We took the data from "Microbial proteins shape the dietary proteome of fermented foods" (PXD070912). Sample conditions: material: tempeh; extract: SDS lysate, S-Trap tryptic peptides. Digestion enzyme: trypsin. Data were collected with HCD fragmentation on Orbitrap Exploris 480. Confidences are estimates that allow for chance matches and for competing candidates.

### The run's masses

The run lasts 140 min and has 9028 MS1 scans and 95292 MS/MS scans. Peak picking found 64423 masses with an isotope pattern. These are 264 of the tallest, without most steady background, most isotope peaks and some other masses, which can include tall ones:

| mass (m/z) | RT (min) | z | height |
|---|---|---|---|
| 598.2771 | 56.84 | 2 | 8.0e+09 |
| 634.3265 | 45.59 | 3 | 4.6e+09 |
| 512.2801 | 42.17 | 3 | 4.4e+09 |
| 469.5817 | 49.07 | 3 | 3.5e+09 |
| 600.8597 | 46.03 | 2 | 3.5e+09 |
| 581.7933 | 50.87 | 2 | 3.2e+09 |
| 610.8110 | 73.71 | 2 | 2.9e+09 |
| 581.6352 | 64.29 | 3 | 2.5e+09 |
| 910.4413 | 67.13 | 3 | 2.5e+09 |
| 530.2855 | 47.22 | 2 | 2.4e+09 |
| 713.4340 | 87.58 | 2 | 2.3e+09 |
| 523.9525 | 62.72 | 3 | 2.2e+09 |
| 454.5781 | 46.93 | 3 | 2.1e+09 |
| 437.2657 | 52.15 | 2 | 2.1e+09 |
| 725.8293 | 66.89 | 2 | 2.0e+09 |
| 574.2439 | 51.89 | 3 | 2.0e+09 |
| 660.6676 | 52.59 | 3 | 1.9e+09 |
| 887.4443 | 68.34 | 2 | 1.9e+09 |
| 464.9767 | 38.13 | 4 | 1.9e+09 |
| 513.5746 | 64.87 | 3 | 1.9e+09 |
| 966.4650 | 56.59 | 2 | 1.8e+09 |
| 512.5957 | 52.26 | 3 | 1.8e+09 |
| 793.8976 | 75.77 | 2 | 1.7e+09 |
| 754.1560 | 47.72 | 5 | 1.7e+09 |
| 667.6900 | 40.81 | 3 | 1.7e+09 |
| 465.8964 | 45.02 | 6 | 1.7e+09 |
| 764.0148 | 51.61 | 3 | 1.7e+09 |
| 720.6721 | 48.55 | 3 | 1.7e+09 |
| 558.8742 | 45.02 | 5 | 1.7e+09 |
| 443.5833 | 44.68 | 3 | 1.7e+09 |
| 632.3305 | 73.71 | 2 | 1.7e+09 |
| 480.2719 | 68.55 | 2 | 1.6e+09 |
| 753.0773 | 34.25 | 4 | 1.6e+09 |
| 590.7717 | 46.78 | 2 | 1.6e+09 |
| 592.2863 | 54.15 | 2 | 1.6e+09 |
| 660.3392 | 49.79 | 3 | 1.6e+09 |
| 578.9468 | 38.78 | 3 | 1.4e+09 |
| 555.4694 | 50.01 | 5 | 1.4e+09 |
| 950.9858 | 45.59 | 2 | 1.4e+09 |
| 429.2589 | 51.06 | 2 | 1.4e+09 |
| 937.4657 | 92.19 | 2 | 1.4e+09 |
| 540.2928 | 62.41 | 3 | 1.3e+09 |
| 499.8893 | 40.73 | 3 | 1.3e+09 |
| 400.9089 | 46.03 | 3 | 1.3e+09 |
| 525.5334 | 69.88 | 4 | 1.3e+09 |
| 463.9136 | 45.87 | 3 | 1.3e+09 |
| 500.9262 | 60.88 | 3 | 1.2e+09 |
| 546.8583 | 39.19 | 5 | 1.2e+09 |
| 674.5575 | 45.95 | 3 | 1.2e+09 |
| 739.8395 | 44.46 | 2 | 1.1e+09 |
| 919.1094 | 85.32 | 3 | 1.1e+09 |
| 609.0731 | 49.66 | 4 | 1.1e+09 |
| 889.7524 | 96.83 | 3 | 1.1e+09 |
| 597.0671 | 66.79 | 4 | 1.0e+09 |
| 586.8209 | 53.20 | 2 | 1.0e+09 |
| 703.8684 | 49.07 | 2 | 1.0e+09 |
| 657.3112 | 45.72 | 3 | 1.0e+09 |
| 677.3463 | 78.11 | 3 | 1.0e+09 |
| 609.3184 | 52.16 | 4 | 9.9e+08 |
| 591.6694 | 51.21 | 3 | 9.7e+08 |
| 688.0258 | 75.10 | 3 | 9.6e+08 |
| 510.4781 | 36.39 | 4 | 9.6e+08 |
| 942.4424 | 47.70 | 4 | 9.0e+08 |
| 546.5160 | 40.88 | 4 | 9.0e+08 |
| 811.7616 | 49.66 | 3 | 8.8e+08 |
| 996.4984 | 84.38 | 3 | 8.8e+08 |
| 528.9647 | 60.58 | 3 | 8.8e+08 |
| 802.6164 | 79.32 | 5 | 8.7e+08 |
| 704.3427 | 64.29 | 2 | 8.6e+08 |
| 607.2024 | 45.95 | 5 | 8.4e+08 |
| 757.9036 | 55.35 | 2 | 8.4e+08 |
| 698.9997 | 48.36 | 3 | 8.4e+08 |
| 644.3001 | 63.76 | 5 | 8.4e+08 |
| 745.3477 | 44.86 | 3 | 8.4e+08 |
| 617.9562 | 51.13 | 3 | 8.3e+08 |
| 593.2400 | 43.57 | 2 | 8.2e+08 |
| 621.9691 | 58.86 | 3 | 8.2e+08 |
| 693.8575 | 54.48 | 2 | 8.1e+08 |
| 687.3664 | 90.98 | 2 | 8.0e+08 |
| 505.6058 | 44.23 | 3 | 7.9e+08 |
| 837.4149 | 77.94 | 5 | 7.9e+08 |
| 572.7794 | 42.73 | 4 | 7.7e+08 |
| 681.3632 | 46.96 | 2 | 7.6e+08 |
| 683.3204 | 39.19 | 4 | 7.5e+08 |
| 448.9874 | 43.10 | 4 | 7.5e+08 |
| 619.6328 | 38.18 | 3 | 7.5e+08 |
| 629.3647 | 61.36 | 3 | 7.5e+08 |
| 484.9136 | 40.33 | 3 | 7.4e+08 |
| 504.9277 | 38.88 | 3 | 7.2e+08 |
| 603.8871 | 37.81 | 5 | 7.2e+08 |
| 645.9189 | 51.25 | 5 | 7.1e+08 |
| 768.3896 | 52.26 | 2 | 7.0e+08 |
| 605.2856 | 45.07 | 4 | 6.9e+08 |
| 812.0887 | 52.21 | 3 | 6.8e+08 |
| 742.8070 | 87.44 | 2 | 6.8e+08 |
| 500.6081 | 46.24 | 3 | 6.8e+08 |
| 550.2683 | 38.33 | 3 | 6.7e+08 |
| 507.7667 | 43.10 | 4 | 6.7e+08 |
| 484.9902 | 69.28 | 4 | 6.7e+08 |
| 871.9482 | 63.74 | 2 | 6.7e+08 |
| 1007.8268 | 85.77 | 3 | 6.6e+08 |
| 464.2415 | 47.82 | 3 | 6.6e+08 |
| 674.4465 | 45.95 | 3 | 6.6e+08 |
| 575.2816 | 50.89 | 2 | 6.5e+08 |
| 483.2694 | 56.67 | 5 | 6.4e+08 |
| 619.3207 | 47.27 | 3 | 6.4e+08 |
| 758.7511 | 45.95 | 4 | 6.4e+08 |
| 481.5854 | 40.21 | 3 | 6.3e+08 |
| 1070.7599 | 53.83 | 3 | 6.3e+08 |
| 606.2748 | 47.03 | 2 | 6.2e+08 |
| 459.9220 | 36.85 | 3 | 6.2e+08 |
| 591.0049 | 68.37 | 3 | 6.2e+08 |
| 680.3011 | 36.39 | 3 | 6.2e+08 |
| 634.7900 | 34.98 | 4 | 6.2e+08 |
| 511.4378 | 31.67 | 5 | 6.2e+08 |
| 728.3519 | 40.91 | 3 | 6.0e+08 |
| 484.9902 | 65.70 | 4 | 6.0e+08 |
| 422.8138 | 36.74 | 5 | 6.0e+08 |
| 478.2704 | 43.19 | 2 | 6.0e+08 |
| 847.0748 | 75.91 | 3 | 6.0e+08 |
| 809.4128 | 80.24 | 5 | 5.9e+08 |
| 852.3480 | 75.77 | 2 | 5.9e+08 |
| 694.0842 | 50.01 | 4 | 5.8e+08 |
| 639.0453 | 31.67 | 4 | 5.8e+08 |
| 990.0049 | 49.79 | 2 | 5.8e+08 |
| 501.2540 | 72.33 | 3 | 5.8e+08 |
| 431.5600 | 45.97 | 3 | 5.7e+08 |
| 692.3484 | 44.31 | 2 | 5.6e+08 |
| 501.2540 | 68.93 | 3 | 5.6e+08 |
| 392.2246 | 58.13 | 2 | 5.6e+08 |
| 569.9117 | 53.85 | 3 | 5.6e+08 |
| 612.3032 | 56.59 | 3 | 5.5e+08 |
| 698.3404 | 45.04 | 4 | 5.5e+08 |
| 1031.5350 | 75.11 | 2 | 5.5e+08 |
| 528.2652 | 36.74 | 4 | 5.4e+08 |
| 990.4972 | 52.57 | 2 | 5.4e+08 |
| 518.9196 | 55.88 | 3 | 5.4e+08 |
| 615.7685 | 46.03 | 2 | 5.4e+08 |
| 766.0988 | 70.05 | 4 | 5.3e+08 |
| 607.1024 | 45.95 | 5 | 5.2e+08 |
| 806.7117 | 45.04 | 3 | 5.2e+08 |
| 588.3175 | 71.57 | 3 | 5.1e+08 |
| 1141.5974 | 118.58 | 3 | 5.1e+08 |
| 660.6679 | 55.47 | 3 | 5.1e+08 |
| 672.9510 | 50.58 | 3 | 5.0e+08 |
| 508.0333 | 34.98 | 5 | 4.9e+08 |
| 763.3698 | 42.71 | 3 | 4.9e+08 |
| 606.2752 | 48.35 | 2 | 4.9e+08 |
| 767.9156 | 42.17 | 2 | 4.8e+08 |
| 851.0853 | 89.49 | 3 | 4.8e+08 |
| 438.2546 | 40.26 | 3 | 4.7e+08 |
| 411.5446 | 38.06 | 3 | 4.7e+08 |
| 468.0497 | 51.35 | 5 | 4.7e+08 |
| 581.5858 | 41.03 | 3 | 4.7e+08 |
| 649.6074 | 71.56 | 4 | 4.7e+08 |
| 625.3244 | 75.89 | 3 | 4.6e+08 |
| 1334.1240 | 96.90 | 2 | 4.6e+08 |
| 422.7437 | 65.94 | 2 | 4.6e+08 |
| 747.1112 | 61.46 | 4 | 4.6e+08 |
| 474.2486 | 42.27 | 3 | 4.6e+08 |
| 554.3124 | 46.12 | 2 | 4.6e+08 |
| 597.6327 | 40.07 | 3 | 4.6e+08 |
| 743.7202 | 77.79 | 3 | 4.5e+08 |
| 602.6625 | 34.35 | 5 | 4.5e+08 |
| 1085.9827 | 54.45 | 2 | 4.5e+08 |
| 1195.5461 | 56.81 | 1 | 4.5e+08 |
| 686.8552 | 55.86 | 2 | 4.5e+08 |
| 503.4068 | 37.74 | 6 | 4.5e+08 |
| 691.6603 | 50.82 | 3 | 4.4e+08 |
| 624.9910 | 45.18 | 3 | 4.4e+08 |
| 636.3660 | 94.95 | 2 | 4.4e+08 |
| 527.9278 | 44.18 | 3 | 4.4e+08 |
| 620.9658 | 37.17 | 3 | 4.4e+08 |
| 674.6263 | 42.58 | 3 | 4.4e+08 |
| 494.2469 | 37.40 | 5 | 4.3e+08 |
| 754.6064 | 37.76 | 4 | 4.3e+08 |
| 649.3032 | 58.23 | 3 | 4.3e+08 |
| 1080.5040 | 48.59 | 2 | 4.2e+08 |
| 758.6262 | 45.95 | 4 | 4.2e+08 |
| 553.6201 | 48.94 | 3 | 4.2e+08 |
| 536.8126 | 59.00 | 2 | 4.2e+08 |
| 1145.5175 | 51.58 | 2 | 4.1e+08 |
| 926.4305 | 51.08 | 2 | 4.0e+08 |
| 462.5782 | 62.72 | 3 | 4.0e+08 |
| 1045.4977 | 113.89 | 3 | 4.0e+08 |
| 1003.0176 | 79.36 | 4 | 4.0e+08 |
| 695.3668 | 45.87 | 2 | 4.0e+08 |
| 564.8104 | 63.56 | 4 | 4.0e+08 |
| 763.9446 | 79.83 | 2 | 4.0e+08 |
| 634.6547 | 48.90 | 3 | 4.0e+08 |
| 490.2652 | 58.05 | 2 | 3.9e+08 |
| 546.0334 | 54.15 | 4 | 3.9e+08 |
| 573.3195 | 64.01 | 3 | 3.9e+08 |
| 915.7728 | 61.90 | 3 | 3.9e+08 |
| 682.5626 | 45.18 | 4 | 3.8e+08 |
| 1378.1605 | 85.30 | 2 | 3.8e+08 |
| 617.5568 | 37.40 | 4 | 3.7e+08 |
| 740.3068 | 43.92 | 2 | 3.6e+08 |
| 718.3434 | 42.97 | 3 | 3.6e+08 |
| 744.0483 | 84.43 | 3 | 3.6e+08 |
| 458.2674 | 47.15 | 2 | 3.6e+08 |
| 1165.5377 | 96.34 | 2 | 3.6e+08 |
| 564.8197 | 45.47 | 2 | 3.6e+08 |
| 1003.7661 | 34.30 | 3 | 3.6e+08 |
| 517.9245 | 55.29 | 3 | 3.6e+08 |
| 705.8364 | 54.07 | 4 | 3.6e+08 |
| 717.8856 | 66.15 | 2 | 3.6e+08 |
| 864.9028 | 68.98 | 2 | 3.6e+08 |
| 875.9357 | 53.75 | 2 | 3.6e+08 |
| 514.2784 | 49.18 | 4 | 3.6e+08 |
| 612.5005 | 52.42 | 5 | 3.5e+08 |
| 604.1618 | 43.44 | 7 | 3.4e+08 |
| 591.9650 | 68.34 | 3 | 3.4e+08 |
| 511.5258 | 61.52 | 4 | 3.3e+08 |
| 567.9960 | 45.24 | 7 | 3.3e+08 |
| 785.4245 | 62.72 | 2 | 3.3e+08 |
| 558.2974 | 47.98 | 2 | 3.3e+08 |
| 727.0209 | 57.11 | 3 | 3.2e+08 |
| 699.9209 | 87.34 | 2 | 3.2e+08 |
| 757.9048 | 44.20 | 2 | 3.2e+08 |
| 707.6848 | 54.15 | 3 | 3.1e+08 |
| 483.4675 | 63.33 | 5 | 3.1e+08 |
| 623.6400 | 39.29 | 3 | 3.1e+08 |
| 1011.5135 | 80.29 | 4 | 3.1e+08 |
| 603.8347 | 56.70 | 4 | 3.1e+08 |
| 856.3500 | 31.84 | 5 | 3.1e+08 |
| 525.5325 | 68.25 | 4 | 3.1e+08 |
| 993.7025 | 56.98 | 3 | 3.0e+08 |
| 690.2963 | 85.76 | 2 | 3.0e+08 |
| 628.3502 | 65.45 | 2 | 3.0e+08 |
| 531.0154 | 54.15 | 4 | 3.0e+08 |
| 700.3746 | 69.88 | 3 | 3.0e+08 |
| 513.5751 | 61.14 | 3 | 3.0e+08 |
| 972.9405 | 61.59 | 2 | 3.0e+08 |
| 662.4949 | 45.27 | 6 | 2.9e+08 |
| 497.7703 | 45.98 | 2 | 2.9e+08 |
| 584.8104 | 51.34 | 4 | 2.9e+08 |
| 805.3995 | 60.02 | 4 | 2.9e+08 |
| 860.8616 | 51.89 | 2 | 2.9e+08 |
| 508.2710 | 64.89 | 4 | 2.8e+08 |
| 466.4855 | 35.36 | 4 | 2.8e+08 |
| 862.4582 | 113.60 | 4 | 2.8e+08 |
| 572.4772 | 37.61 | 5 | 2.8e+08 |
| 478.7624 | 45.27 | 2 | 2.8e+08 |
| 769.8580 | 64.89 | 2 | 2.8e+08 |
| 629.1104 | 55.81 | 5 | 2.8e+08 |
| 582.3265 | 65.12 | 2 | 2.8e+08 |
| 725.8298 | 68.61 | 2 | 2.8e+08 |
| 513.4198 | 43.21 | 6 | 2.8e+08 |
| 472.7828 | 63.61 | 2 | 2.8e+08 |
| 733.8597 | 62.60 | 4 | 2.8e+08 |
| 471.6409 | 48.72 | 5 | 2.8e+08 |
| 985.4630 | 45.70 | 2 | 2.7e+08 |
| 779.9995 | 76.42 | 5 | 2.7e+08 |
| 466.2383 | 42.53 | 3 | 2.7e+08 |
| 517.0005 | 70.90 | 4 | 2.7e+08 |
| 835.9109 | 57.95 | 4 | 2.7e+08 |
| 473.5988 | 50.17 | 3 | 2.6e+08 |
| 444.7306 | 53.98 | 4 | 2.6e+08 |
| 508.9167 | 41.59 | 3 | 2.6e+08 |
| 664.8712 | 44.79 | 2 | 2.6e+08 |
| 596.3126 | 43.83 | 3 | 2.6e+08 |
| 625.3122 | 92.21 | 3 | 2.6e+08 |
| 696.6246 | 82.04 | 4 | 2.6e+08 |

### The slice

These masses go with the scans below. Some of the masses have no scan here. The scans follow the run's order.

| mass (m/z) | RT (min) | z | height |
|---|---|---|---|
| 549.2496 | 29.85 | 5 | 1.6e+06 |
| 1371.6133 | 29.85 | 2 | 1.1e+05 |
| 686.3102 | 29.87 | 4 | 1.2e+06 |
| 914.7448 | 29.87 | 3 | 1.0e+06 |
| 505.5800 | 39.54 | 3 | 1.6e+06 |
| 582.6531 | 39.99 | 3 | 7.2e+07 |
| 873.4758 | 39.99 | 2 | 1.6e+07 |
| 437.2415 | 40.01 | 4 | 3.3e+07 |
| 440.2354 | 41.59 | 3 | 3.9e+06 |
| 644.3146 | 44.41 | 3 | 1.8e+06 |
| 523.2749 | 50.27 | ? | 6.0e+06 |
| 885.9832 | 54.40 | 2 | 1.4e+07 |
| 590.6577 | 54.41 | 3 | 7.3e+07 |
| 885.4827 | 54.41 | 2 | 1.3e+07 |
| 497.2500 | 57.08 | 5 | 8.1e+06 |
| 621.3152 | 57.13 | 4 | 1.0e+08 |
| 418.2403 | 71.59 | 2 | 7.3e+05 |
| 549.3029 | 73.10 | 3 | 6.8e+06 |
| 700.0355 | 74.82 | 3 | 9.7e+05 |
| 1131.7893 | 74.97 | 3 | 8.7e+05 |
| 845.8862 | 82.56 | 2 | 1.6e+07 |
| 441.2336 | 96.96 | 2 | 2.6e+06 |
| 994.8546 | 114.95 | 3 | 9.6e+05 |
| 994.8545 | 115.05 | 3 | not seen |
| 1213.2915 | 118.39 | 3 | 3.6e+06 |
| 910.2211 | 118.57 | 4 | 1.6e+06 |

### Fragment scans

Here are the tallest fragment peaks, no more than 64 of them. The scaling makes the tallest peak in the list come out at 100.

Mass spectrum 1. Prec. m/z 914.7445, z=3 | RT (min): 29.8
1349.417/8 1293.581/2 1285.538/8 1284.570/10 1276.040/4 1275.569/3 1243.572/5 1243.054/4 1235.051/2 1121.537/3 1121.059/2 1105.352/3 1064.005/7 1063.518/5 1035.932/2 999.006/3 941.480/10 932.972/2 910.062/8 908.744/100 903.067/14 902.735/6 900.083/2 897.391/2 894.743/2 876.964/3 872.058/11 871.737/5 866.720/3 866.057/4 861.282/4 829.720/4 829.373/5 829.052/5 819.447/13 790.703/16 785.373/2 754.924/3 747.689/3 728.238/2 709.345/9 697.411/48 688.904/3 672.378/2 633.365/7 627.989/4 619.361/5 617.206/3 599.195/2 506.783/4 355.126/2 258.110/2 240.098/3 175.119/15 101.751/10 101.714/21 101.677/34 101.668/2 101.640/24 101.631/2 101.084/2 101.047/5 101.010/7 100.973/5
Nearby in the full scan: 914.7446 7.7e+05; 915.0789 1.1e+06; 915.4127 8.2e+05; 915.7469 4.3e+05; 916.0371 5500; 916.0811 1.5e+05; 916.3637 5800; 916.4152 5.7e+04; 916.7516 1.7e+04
Fragment matches:
y1	175.119
y6	672.378
y9(2+)	506.783
y11(2+)	633.365
y12(2+)	697.411
y13(2+)	754.924
y14(2+)	819.447
y15(2+)	876.964
y16(2+)	941.480
y17(2+)	999.006
y18(2+)	1063.518
y20(3+)	790.703
y21(2+)	1243.054
y21(3+)	829.052
y22(3+)	871.737
b2	258.110
b5	617.206
b7	861.282
b9	1105.352
b11	1349.417
b17(2+)	1035.932
b22(2+)	1284.570
y12-NH3(2+)	688.904
y16-NH3(2+)	932.972
b2-H2O	240.098
b3-H2O	355.126
b5-H2O	599.195
b6-H2O	728.238
b22-H2O(2+)	1275.569
b22-NH3(2+)	1276.040
precursor-H2O(3+)	908.744
Candidate: EQDEDEDEDEDKPRPSRPSQGKR
Confidence in the match: 99%

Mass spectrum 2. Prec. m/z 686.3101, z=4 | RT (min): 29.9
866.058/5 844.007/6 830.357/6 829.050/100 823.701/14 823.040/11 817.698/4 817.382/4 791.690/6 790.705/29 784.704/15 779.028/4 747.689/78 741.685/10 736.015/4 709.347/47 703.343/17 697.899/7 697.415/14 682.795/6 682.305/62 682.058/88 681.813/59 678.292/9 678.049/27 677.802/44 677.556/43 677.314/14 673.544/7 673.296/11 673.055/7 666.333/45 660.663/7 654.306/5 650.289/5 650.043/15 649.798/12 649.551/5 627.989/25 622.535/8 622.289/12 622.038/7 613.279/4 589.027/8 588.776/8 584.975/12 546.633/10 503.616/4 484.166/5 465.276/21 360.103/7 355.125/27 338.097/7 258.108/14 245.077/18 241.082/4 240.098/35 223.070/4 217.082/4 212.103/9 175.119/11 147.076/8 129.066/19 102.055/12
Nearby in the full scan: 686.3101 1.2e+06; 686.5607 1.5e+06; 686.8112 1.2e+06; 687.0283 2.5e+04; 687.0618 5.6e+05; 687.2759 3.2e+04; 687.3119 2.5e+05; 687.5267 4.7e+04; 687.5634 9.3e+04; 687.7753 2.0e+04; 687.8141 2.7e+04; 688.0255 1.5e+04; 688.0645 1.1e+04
Same neutral mass as scan 1, in a different charge state and at about the same time. Recurring here: that scan's b2, y1, y12(2+), y20(3+) and y21(3+).
Fragment matches:
y1	175.119
y12(2+)	697.415
y12(3+)	465.276
y13(3+)	503.616
y14(3+)	546.633
y15(3+)	584.975
y16(3+)	627.989
y17(3+)	666.333
y18(3+)	709.347
y19(3+)	747.689
y20(3+)	790.705
y21(3+)	829.050
y21(4+)	622.038
b2	258.108
b2-H2O	240.098
b2-NH3	241.082
b3-H2O	355.125
b4-H2O	484.166
a1	102.055
precursor-H2O(4+)	681.813
precursor-NH3(4+)	682.058
int DE-CO	217.082
int DE	245.077
int DED	360.103
y21(4+) iso1	622.289
y21(4+) iso2	622.535
precursor-NH3(4+) iso1	682.305
Candidate: EQDEDEDEDEDKPRPSRPSQGKR
Confidence in the match: 99%

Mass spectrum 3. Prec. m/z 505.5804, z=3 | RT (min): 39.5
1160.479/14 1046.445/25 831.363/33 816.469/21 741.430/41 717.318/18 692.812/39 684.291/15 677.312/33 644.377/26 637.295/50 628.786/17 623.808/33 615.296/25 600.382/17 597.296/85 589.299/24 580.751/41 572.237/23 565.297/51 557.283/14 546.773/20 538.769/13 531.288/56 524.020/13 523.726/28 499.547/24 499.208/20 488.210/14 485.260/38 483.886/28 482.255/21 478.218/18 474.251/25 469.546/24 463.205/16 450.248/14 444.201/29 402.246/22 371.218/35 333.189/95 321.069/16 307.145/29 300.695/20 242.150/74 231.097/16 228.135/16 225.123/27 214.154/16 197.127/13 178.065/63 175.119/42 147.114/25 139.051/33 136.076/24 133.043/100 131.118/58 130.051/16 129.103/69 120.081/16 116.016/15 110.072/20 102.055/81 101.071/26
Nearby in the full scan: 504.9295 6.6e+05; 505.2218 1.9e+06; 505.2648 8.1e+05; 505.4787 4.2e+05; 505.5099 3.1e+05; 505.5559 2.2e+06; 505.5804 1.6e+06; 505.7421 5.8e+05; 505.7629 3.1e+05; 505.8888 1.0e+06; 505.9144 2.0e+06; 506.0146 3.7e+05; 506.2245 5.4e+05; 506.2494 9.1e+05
Fragment matches: none
Candidate: not identified

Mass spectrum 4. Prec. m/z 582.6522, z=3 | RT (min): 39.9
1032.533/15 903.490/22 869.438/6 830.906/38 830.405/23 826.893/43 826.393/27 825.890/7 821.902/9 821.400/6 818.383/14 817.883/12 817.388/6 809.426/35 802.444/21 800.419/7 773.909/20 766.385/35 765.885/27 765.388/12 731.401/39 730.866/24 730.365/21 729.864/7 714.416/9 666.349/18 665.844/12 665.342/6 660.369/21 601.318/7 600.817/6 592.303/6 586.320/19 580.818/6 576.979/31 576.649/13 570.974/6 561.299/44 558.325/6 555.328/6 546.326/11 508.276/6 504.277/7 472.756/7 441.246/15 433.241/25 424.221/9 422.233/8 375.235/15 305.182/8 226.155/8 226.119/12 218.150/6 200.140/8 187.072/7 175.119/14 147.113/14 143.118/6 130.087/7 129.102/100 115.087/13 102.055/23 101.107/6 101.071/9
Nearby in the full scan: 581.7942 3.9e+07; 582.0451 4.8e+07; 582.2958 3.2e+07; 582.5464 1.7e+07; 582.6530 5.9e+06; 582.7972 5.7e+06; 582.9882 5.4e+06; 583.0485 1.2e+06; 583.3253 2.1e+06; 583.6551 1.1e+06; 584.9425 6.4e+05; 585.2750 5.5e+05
Fragment matches:
y1	147.113
y2	218.150
y3	305.182
y5	433.241
y6	546.326
y7	660.369
y8	731.401
y9	802.444
y10	903.490
y11	1032.533
y12(2+)	580.818
y16(2+)	773.909
y17(2+)	809.426
b2	200.140
b6	586.320
b7	714.416
b8(2+)	422.233
b9(2+)	472.756
b10(2+)	508.276
b12(2+)	600.817
b17(2+)	800.419
y1-H2O	129.102
y1-NH3	130.087
y16-NH3(2+)	765.388
b12-NH3(2+)	592.303
a1	101.107
a6	558.325
precursor-H2O(3+)	576.649
precursor-NH3(3+)	576.979
immonium E	102.055
b12(2+) iso1	601.318
Candidate: KAGESIKETAANIGASAK
Confidence in the match: 99%
Probable second peptide in the scan: KPSQPQEAEERPSEGIGETVR, charge 4, m/z 581.79; its peaks: y1 175.119, b2 226.155, y3 375.235, b4 441.246, y4 504.277, y5 561.299

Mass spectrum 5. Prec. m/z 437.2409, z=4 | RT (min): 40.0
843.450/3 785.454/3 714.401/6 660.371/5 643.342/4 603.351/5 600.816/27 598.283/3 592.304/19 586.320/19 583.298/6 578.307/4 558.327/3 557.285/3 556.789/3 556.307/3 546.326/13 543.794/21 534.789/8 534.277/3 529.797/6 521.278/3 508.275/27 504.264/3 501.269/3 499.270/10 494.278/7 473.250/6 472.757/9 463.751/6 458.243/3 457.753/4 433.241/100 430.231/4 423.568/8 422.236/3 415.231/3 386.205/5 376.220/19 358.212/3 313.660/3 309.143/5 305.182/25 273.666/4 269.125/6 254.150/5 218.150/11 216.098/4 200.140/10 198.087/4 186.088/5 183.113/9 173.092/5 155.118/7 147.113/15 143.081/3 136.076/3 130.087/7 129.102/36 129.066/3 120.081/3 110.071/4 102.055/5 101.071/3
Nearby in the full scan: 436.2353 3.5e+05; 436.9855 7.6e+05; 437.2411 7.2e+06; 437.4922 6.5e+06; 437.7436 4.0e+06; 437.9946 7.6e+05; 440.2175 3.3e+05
The same neutral mass as scan 4, at another charge and at about the same time. Recurring here: that scan's b10(2+), b12(2+), y1, y2, y3, y5, y6 and y7.
Fragment matches:
y1	147.113
y2	218.150
y3	305.182
y4	376.220
y5	433.241
y6	546.326
y6(2+)	273.666
y7	660.371
b2	200.140
b4	386.205
b6	586.320
b8(2+)	422.236
b9(2+)	472.757
b10(2+)	508.275
b11(2+)	543.794
b12(2+)	600.816
y1-H2O	129.102
y1-NH3	130.087
y4-H2O	358.212
y5-H2O	415.231
y7-NH3	643.342
b2-NH3	183.113
b3-H2O(2+)	120.081
b9-H2O(2+)	463.751
b10-H2O(2+)	499.270
b11-H2O(2+)	534.789
b12-NH3(2+)	592.304
a6	558.327
int AG-CO	101.071
int AG	129.066
int AA	143.081
int TA	173.092
int AN	186.088
int GAS-H2O	198.087
int GAS	216.098
int KETA	430.231
immonium E	102.055
Candidate: KAGESIKETAANIGASAK
Confidence in the match: 99%

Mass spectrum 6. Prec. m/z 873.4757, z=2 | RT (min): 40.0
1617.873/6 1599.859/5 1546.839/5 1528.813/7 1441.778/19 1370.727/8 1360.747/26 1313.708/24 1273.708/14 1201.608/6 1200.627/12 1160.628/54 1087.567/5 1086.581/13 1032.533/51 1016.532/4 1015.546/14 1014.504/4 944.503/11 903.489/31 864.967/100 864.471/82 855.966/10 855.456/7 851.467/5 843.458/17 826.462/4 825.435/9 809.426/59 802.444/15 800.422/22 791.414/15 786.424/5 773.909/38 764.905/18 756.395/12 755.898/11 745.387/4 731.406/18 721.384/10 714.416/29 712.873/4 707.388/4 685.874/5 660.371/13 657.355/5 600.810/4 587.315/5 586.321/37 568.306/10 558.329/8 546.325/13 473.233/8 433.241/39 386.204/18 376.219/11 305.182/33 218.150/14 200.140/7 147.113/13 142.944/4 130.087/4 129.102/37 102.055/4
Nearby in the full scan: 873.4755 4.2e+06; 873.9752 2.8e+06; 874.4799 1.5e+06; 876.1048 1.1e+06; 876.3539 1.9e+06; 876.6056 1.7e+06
The same neutral mass as scan 4, at another charge and at about the same time. Shared peaks include that scan's y6, y7, y8, y9, y10, y11, y16(2+) and y17(2+).
Fragment matches:
y1	147.113
y2	218.150
y3	305.182
y4	376.219
y5	433.241
y6	546.325
y7	660.371
y8	731.406
y9	802.444
y10	903.489
y11	1032.533
y12	1160.628
y13	1273.708
y14	1360.747
y16(2+)	773.909
y17(2+)	809.426
b2	200.140
b4	386.204
b5	473.233
b6	586.321
b7	714.416
b8	843.458
b9	944.503
b10	1015.546
b11	1086.581
b12	1200.627
b12(2+)	600.810
b13	1313.708
b13(2+)	657.355
b14	1370.727
b14(2+)	685.874
b15	1441.778
b15(2+)	721.384
b16	1528.813
b16(2+)	764.905
b17(2+)	800.422
y1-H2O	129.102
y1-NH3	130.087
b6-H2O	568.306
b15-NH3(2+)	712.873
b16-H2O(2+)	755.898
b16-NH3(2+)	756.395
b17-H2O(2+)	791.414
a6	558.329
precursor-H2O(2+)	864.471
precursor-NH3(2+)	864.967
immonium E	102.055
Candidate: KAGESIKETAANIGASAK
Confidence in the match: 99%

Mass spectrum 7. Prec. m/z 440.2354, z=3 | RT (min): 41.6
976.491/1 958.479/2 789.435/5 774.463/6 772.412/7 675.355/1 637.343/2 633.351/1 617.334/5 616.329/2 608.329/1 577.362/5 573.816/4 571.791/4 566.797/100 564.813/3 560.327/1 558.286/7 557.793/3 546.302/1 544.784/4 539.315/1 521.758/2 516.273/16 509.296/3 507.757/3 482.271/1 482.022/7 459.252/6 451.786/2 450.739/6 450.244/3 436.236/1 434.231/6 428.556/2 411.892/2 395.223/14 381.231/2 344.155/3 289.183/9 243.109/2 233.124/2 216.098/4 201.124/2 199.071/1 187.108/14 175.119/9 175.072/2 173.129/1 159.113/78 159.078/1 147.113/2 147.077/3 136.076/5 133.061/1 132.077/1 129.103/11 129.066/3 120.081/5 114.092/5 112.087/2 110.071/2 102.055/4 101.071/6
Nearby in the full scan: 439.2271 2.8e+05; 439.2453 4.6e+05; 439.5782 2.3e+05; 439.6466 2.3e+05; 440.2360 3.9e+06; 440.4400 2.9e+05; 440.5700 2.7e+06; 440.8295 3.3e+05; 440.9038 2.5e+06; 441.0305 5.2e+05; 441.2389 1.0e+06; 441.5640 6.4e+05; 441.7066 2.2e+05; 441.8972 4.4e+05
Fragment matches:
y1	175.119
y4	577.362
y4(2+)	289.183
y6	789.435
y6(2+)	395.223
y7(2+)	459.252
y8(2+)	516.273
y9(2+)	566.797
y10(2+)	616.329
b2	187.108
y4-NH3	560.327
y5-NH3	675.355
y6-NH3	772.412
y7-H2O(2+)	450.244
y7-NH3(2+)	450.739
y8-NH3(2+)	507.757
y9-H2O(2+)	557.793
y9-NH3(2+)	558.286
a2	159.113
precursor-H2O(3+)	434.231
int VT-CO	173.129
int VT	201.124
int TN	216.098
int NQ	243.109
int TNQ	344.155
immonium Q	101.071
immonium R-NH3	112.087
immonium F	120.081
Candidate: SVTNQPDFVRR
Confidence in the match: 99%

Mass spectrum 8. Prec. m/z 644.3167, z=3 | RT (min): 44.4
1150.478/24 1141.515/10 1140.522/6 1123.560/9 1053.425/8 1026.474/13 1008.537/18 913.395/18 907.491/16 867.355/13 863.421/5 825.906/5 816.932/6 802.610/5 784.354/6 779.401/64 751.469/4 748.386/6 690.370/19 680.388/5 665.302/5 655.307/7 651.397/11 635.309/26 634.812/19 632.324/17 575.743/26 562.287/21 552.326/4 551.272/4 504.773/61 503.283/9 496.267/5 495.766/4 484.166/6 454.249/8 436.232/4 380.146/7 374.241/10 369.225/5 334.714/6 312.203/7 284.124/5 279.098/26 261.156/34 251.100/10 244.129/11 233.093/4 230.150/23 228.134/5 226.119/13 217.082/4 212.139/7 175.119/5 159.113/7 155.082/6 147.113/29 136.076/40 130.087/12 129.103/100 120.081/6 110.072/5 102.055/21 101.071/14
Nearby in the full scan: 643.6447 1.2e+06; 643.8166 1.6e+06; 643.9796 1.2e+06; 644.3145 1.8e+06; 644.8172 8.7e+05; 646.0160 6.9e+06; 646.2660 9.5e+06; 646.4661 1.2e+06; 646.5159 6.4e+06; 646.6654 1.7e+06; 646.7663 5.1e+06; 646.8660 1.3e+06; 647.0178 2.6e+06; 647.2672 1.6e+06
Fragment matches:
y1	175.119
y3	436.232
y5	665.302
y7	867.355
y9	1053.425
y10	1150.478
y10(2+)	575.743
b2	228.134
b6	651.397
immonium Q	101.071
immonium E	102.055
immonium F	120.081
Candidate: VQRGPLQPGESDNDNFR as its M+2 isotope
Confidence in the match: 90%

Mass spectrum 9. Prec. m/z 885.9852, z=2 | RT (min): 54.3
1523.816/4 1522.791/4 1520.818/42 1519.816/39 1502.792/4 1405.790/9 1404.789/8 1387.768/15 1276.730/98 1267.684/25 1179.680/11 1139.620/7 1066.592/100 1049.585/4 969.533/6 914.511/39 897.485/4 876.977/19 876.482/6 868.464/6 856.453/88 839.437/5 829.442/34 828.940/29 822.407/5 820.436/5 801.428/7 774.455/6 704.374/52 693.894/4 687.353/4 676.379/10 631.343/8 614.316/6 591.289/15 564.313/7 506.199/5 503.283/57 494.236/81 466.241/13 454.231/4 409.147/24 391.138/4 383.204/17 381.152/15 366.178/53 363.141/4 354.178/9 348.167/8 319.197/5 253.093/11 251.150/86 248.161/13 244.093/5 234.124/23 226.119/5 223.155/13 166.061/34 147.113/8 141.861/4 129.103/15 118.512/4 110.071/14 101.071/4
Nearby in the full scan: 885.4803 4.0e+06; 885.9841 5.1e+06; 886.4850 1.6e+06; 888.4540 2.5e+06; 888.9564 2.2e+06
Fragment matches:
y1	147.113
y2	248.161
y3	319.197
y5	503.283
y6	631.343
y8	856.453
y9	969.533
y10	1066.592
y11	1179.680
y12	1276.730
y13	1404.789
y14	1519.816
y15(2+)	828.940
b2	251.150
b3	366.178
b4	494.236
b5	591.289
b6	704.374
b7	801.428
b8	914.511
b10	1139.620
b11	1267.684
b14	1522.791
y1-H2O	129.103
y6-NH3	614.316
y13-NH3	1387.768
y13-H2O(2+)	693.894
y14-NH3	1502.792
b3-H2O	348.167
b6-NH3	687.353
b8-NH3	897.485
a2	223.155
a4	466.241
a6	676.379
precursor-H2O(2+)	876.482
precursor-NH3(2+)	876.977
int QP	226.119
int DQ	244.093
int HD	253.093
int PQQ	354.178
int HDQ	381.152
int DQPL	454.231
int PLPQQ	564.313
immonium Q	101.071
immonium H	110.071
y15(2+) iso1	829.442
y13 iso1	1405.790
y14 iso1	1520.818
Candidate: IHDQPLPLPQQPSATK as its M+1 isotope
Confidence in the match: 99%

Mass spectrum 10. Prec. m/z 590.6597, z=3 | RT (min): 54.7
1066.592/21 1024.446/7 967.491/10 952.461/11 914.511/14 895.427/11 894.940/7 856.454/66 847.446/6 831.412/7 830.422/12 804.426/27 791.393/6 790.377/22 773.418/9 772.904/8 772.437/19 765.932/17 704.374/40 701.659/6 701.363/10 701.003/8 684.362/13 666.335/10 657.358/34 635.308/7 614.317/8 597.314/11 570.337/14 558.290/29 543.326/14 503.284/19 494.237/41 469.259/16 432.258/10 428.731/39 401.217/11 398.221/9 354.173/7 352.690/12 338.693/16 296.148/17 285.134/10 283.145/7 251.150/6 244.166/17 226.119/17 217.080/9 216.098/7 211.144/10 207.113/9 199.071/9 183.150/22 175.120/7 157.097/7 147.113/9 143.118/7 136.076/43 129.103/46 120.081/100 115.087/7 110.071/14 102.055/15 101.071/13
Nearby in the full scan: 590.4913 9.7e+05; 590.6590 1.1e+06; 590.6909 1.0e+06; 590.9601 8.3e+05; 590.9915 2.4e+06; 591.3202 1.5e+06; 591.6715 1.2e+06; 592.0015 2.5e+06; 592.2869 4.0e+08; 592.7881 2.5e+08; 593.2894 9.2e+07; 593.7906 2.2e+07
Fragment matches:
y1	147.113
y5	503.284
y8	856.454
y8(2+)	428.731
y10	1066.592
b2	251.150
b4	494.237
b5(2+)	296.148
b6	704.374
b6(2+)	352.690
b7(2+)	401.217
b8	914.511
y1-H2O	129.103
y6-NH3	614.317
immonium Q	101.071
immonium H	110.071
Candidate: IHDQPLPLPQQPSATK
Confidence in the match: 99%

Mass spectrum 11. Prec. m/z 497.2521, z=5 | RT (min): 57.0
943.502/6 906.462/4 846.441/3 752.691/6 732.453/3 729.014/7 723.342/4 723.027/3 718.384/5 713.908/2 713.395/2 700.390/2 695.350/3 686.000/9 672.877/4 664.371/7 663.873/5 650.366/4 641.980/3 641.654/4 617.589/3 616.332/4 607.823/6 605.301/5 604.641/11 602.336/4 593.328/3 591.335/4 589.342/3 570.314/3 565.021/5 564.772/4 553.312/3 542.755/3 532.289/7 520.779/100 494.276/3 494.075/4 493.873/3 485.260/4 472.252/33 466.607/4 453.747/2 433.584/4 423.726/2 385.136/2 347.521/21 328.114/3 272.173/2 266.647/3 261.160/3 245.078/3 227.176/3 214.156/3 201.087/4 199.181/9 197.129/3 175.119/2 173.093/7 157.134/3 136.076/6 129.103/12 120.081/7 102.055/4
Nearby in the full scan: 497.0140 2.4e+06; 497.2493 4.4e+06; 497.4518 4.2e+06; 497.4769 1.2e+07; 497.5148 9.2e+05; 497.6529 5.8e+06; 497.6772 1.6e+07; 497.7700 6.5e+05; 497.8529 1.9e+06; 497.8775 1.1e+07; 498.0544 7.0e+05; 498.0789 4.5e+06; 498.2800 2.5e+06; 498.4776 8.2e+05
Fragment matches:
y1	175.119
y14(2+)	906.462
y14(3+)	604.641
y16(3+)	686.000
y17(3+)	729.014
y18(3+)	752.691
b2	227.176
a2	199.181
immonium E	102.055
immonium F	120.081
immonium Y	136.076
Candidate: ILAEDEPEKYQSHFSEYIKR
Confidence in the match: 90%

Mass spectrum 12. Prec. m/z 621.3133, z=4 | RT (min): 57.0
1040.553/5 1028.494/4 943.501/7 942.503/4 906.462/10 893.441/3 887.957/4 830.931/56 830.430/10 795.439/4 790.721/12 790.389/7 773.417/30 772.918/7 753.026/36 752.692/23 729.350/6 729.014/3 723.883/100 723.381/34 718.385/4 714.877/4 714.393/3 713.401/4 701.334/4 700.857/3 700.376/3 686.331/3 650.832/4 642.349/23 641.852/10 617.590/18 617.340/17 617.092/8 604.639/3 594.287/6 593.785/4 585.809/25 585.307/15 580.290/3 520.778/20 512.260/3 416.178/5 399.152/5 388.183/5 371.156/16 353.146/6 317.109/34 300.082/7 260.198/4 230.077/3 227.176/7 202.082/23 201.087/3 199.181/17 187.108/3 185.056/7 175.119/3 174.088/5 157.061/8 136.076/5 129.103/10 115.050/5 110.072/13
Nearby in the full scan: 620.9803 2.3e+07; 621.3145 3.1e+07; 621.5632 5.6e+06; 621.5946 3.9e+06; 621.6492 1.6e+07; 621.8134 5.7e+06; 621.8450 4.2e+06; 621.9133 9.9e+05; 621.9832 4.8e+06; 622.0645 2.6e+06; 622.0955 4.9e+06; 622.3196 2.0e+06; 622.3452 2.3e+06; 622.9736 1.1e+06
Same neutral mass as scan 11, in a different charge state and at about the same time. Shared peaks include that scan's b2, y1, y14(2+), y14(3+), y17(3+) and y18(3+).
Fragment matches:
y1	175.119
y6	795.439
y7	942.503
y11(2+)	729.350
y14(2+)	906.462
y14(3+)	604.639
y16(2+)	1028.494
y17(3+)	729.014
y18(3+)	752.692
y19(3+)	790.389
b2	227.176
a2	199.181
immonium H	110.072
immonium Y	136.076
y18(3+) iso1	753.026
y19(3+) iso1	790.721
Candidate: ILAEDEPEKYQSHFSEYIKR
Confidence in the match: 90%

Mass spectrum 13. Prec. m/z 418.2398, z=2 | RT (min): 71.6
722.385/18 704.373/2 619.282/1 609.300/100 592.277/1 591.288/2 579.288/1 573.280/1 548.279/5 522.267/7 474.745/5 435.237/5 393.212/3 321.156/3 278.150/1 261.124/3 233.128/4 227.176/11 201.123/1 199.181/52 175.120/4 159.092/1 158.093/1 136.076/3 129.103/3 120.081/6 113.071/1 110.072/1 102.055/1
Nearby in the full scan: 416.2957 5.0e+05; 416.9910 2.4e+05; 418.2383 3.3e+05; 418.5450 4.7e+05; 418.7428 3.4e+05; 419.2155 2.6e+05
Fragment matches:
y1	175.120
y3	435.237
y4	522.267
y5	609.300
y6	722.385
b2	227.176
y1-NH3	158.093
y2-NH3	321.156
y5-H2O	591.288
y5-NH3	592.277
y6-H2O	704.373
a2	199.181
int IS	201.123
int PY-CO	233.128
int PY	261.124
immonium Y	136.076
Candidate: IISSPYR
Confidence in the match: 99%

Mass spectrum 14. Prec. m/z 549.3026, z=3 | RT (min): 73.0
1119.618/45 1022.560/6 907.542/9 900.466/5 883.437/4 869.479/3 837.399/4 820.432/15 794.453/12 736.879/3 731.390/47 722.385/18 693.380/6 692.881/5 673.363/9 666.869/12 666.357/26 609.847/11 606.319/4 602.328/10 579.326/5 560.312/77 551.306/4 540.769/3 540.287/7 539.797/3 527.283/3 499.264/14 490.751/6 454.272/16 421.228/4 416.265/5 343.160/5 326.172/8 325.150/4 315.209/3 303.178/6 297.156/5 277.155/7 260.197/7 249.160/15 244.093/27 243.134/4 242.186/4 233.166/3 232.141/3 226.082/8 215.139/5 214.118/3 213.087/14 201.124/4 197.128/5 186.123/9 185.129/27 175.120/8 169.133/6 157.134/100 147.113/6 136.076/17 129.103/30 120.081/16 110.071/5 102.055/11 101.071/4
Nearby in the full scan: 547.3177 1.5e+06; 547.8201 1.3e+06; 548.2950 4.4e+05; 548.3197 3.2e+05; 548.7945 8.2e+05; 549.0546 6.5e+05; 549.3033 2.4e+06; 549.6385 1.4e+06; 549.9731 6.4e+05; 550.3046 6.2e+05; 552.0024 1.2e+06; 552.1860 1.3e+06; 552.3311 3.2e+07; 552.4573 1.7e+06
Fragment matches:
y1	175.120
y3	303.178
y4	416.265
y5	579.326
y6	666.357
y7	794.453
y8	907.542
y8(2+)	454.272
y9	1022.560
y10	1119.618
y10(2+)	560.312
y11(2+)	609.847
y12(2+)	666.869
y13(2+)	731.390
b2	185.129
b5	527.283
y10-H2O(2+)	551.306
y13-H2O(2+)	722.385
a2	157.134
int VP-CO	169.133
int NV-CO	186.123
int VP	197.128
int PD	213.087
int NV	214.118
int IE-CO	215.139
int EN-H2O	226.082
int LK	242.186
int IE	243.134
int EN	244.093
int YL-CO	249.160
int YL	277.155
int ENV-H2O	325.150
int PDL	326.172
int ENV	343.160
immonium E	102.055
immonium Y	136.076
Candidate: AIENVPDLKSYLGAR
Confidence in the match: 99%

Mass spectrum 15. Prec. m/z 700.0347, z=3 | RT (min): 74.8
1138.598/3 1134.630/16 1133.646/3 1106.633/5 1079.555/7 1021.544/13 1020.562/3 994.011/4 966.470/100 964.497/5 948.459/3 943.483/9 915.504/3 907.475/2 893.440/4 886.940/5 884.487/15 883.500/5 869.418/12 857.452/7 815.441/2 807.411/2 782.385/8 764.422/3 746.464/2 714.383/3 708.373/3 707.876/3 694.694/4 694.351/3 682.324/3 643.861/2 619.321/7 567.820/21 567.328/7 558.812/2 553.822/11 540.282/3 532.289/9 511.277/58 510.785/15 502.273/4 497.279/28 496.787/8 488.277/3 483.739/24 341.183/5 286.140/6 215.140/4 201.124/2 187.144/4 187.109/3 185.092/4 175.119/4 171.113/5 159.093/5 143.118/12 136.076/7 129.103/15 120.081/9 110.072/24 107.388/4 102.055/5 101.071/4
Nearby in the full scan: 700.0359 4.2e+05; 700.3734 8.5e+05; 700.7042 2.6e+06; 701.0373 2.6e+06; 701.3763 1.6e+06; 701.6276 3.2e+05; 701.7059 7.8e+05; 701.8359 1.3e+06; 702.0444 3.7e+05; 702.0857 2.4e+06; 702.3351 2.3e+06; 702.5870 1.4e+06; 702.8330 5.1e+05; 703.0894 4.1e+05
Fragment matches:
y7	815.441
y10	1138.598
y12(2+)	707.876
y13(2+)	764.422
y15(2+)	857.452
y17(2+)	964.497
b2	171.113
b3	286.140
y1-H2O	129.103
a2	143.118
immonium Q	101.071
immonium H	110.072
immonium Y	136.076
y12(2+) iso1	708.373
Candidate: GLDVDALYISHVQVNQAQK
Confidence in the match: 90%

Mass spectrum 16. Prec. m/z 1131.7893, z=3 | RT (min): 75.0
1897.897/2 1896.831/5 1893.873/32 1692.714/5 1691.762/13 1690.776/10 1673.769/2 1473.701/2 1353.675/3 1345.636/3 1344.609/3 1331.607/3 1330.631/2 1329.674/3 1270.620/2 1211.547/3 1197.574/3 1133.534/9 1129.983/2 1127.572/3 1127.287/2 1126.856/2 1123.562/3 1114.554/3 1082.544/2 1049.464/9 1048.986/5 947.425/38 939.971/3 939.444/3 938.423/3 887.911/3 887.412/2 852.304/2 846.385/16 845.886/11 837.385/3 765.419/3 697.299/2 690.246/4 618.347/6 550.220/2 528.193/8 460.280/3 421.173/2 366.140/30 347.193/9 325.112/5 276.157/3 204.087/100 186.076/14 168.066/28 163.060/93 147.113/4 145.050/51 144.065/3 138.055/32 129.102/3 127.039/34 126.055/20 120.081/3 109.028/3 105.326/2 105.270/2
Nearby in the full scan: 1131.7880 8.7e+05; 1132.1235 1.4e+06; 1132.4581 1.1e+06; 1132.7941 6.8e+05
Fragment matches:
y1	147.113
y2	276.157
y3	347.193
y4	460.280
y6	618.347
y7	765.419
y11	1270.620
b4	421.173
b5	550.220
y1-H2O	129.102
y10-H2O	1123.562
oxonium HexNAc fragment	138.055
oxonium HexNAc fragment	144.065
oxonium HexNAc-2H2O	168.066
oxonium HexNAc-H2O	186.076
oxonium HexNAc	204.087
oxonium HexHexNAc	366.140
oxonium Hex2HexNAc	528.193
Y0(2+)	845.886
Y1(2+)	947.425
Y3(2+)	1129.983
Y0	1690.776
Y1	1893.873
immonium F	120.081
Y0(2+) iso1	846.385
Candidate: FSGEEFDN[+1702.5813]FSALAEK
Confidence in the match: 90%

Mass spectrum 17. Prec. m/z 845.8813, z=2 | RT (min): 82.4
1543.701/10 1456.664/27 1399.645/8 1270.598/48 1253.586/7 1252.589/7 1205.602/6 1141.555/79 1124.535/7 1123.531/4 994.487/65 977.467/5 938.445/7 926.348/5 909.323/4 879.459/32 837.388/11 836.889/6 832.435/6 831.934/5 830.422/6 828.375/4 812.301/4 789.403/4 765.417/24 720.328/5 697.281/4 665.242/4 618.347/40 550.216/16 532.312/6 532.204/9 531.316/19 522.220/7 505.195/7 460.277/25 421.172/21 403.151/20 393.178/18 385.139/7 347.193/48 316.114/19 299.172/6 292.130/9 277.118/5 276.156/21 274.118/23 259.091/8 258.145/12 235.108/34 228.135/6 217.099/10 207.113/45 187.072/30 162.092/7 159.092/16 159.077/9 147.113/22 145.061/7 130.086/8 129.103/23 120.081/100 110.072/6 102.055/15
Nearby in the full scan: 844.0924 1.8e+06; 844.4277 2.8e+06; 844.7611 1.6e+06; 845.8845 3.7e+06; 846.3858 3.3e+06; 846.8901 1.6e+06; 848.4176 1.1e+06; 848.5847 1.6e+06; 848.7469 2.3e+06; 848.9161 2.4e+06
Fragment matches:
y1	147.113
y2	276.156
y3	347.193
y4	460.277
y5	531.316
y6	618.347
y7	765.417
y8	879.459
y9	994.487
y10	1141.555
y11	1270.598
y12	1399.645
y13	1456.664
y14	1543.701
b2	235.108
b3	292.130
b4	421.172
b5	550.216
b6	697.281
b8	926.348
y1-H2O	129.103
y1-NH3	130.086
y2-H2O	258.145
y9-NH3	977.467
y10-NH3	1124.535
y11-H2O	1252.589
y13-NH3(2+)	720.328
b2-H2O	217.099
b3-H2O	274.118
b5-H2O	532.204
b8-NH3	909.323
a2	207.113
a4	393.178
a5	522.220
int SG	145.061
int SA	159.077
int GE	187.072
int EE	259.091
int EF	277.118
int GEE	316.114
immonium E	102.055
immonium F	120.081
y11-H2O iso1	1253.586
Candidate: FSGEEFDNFSALAEK
Confidence in the match: 99%

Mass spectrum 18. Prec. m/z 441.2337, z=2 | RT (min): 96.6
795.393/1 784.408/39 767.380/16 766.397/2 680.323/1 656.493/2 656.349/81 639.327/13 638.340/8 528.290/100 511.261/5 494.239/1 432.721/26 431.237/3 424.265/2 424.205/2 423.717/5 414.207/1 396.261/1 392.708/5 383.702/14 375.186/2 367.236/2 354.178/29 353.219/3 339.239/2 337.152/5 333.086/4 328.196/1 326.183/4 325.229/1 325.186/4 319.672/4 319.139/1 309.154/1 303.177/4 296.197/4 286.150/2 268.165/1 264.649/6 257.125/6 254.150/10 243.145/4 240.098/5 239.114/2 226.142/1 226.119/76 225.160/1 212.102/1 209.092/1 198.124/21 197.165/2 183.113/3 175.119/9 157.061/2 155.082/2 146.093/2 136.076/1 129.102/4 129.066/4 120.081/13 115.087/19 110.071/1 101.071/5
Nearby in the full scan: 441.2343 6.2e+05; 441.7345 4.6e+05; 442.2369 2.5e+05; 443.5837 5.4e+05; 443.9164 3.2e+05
Fragment matches:
y1	175.119
y2	303.177
y3	431.237
y4	528.290
y4(2+)	264.649
y5	656.349
y6	784.408
y6(2+)	392.708
b2	226.119
b3	354.178
y2-NH3	286.150
y3-NH3	414.207
y4-NH3	511.261
y5-NH3	639.327
y6-NH3	767.380
b2-NH3	209.092
b3-NH3	337.152
a2	198.124
a3	326.183
precursor-NH3(2+)	432.721
int QQ	257.125
immonium Q	101.071
Candidate: PQQPQQR
Confidence in the match: 99%

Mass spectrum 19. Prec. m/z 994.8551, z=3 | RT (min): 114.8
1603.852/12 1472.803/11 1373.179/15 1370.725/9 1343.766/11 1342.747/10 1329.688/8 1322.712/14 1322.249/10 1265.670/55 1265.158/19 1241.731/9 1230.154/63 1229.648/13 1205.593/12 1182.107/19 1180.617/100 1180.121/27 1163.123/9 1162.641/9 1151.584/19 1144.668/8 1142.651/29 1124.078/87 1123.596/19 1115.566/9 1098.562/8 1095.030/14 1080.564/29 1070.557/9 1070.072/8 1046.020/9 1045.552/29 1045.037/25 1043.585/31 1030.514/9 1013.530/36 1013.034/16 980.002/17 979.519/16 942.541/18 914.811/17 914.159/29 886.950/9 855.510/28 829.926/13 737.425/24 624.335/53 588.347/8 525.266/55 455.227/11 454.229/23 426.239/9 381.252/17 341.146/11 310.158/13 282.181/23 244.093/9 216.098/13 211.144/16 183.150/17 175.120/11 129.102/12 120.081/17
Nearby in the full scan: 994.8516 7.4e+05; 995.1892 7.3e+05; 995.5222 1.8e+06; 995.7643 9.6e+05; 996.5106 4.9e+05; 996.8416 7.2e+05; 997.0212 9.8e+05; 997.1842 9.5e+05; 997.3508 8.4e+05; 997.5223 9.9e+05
Fragment matches:
y10	1098.562
y21(2+)	1180.121
y22(2+)	1229.648
y24(2+)	1322.712
b5	525.266
b6	624.335
b7	737.425
y1-H2O	129.102
y10-H2O	1080.564
y11-NH3	1180.617
b9-NH3	979.519
b11-NH3	1123.596
b19-H2O(2+)	1013.034
b19-NH3(2+)	1013.530
immonium F	120.081
Candidate: QVQ[-17.0265]SVVIKMGSERNVFVASALIDMYSK
Confidence in the match: 20%
Other candidates: Q[-17.0265]VQSVVIKMGSERNVFVASALIDMYSK - 20%
The doubt is over which residue is modified.

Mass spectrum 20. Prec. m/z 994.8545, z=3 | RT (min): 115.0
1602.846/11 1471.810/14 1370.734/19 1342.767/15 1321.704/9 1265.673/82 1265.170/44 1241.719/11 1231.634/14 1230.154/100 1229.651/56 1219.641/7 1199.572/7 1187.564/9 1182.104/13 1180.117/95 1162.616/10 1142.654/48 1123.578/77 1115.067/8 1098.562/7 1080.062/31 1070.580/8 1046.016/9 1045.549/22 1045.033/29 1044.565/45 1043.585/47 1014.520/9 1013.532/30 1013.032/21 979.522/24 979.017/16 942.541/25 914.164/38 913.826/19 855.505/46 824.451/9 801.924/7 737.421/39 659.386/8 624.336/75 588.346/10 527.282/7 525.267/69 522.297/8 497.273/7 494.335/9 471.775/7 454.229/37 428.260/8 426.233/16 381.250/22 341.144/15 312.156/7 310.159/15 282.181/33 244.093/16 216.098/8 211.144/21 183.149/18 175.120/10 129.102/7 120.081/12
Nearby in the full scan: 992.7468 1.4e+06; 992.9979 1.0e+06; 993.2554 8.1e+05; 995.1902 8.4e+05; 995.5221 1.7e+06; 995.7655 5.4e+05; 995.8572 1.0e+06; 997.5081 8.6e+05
Fragment matches:
y22(2+)	1229.651
y23(2+)	1265.170
b2	211.144
b4	454.229
b5	525.267
b20(2+)	1098.562
y1-H2O	129.102
y9-NH3	1013.532
a2	183.149
a4	426.233
a5	497.273
immonium F	120.081
y22(2+) iso1	1230.154
y23(2+) iso1	1265.673
Candidate: PINEAATGPIGRELFEKEQDDLLADLK
Confidence in the match: 20%
Other candidates: QVQ[-17.0265]SVVIKMGSERNVFVASALIDMYSK - 15%; Q[-17.0265]VQSVVIKMGSERNVFVASALIDMYSK - 15%

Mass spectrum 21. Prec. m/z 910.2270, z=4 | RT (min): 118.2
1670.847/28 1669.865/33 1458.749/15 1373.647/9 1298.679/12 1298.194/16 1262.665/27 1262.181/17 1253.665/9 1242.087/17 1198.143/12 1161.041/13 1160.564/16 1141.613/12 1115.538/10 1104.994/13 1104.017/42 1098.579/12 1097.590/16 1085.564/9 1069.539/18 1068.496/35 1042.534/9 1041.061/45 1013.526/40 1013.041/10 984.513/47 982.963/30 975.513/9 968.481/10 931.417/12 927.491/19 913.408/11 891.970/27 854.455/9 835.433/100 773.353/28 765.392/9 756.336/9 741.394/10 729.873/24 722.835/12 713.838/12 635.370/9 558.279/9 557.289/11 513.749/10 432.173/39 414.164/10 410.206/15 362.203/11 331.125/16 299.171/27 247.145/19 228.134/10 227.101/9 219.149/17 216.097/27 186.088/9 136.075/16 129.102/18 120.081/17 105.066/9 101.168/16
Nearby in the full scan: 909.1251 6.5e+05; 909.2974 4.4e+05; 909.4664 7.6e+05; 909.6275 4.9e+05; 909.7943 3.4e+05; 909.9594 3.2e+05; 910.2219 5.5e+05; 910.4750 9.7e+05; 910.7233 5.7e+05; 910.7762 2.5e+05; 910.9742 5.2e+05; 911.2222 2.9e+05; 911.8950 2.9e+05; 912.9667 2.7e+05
Fragment matches:
y3	362.203
y14	1669.865
y14(2+)	835.433
y14(3+)	557.289
y15(2+)	891.970
y16(2+)	927.491
y17(2+)	984.513
y18(2+)	1041.061
y19(2+)	1097.590
y21(2+)	1198.143
y23(2+)	1262.181
b2	216.097
b3	331.125
b4	432.173
b7	773.353
b9	931.417
b11	1115.538
b17	1670.847
y17-H2O(2+)	975.513
y23-NH3(2+)	1253.665
b4-H2O	414.164
b9-H2O	913.408
int AN	186.088
int PE	227.101
int LN	228.134
int LNA	299.171
immonium F	120.081
Candidate: TNDTPMIGTLAGANSLLNALPEEVIQHTFNLKSQ
Confidence in the match: 90%

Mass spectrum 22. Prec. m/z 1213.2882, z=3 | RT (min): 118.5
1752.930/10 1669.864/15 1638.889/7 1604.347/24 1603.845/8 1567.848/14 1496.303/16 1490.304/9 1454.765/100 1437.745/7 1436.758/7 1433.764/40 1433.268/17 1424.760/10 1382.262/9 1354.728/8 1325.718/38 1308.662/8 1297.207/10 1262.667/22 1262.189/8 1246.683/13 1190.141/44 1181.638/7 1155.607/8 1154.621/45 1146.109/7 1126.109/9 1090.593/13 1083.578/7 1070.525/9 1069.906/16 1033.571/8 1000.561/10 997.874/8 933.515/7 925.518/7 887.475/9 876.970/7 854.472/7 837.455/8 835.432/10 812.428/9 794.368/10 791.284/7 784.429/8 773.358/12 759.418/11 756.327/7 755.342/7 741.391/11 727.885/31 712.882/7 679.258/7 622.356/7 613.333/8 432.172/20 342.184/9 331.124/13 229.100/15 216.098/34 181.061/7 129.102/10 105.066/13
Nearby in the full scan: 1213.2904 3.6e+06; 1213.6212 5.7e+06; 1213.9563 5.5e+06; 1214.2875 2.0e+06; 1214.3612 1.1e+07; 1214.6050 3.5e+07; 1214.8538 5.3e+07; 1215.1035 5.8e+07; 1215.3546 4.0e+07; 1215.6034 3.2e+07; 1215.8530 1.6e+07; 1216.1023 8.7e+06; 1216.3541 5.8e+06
Same neutral mass as scan 21, in a different charge state and at about the same time. Recurring here: that scan's b2, b3, b4, b7, y14, y14(2+) and y23(2+).
Fragment matches:
y7	837.455
y14	1669.864
y14(2+)	835.432
y23(2+)	1262.189
y27(2+)	1433.268
y30(2+)	1603.845
b2	216.098
b3	331.124
b4	432.172
b7	773.358
y27-NH3(2+)	1424.760
b7-H2O	755.342
b7-NH3	756.327
y27(2+) iso1	1433.764
y30(2+) iso1	1604.347
Candidate: TNDTPMIGTLAGANSLLNALPEEVIQHTFNLKSQ
Confidence in the match: 60%

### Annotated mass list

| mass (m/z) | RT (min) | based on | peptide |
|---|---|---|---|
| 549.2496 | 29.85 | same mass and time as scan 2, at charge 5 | EQDEDEDEDEDKPRPSRPSQGKR |
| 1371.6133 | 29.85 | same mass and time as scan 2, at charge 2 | EQDEDEDEDEDKPRPSRPSQGKR |
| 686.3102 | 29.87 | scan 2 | EQDEDEDEDEDKPRPSRPSQGKR |
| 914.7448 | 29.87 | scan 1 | EQDEDEDEDEDKPRPSRPSQGKR |
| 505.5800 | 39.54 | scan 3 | unlabelled |
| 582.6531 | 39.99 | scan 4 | KAGESIKETAANIGASAK |
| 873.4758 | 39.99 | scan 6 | KAGESIKETAANIGASAK |
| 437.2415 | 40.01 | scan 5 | KAGESIKETAANIGASAK |
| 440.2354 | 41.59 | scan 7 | SVTNQPDFVRR |
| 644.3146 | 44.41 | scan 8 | VQRGPLQPGESDNDNFR as its M+2 isotope |
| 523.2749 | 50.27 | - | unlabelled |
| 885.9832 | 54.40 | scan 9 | IHDQPLPLPQQPSATK as its M+1 isotope |
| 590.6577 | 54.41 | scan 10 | IHDQPLPLPQQPSATK |
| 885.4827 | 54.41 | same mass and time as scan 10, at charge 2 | IHDQPLPLPQQPSATK |
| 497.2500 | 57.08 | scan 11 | ILAEDEPEKYQSHFSEYIKR |
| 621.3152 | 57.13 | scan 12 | ILAEDEPEKYQSHFSEYIKR |
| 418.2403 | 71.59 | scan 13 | IISSPYR |
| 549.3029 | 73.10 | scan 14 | AIENVPDLKSYLGAR |
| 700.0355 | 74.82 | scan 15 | GLDVDALYISHVQVNQAQK |
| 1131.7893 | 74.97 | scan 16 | FSGEEFDN[+1702.5813]FSALAEK |
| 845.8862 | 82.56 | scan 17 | FSGEEFDNFSALAEK |
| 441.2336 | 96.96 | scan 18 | PQQPQQR |
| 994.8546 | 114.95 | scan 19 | QVQ[-17.0265]SVVIKMGSERNVFVASALIDMYSK (only a guess) |
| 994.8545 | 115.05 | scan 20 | PINEAATGPIGRELFEKEQDDLLADLK (only a guess) |
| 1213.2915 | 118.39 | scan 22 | TNDTPMIGTLAGANSLLNALPEEVIQHTFNLKSQ (uncertain) |
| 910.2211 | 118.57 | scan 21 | TNDTPMIGTLAGANSLLNALPEEVIQHTFNLKSQ |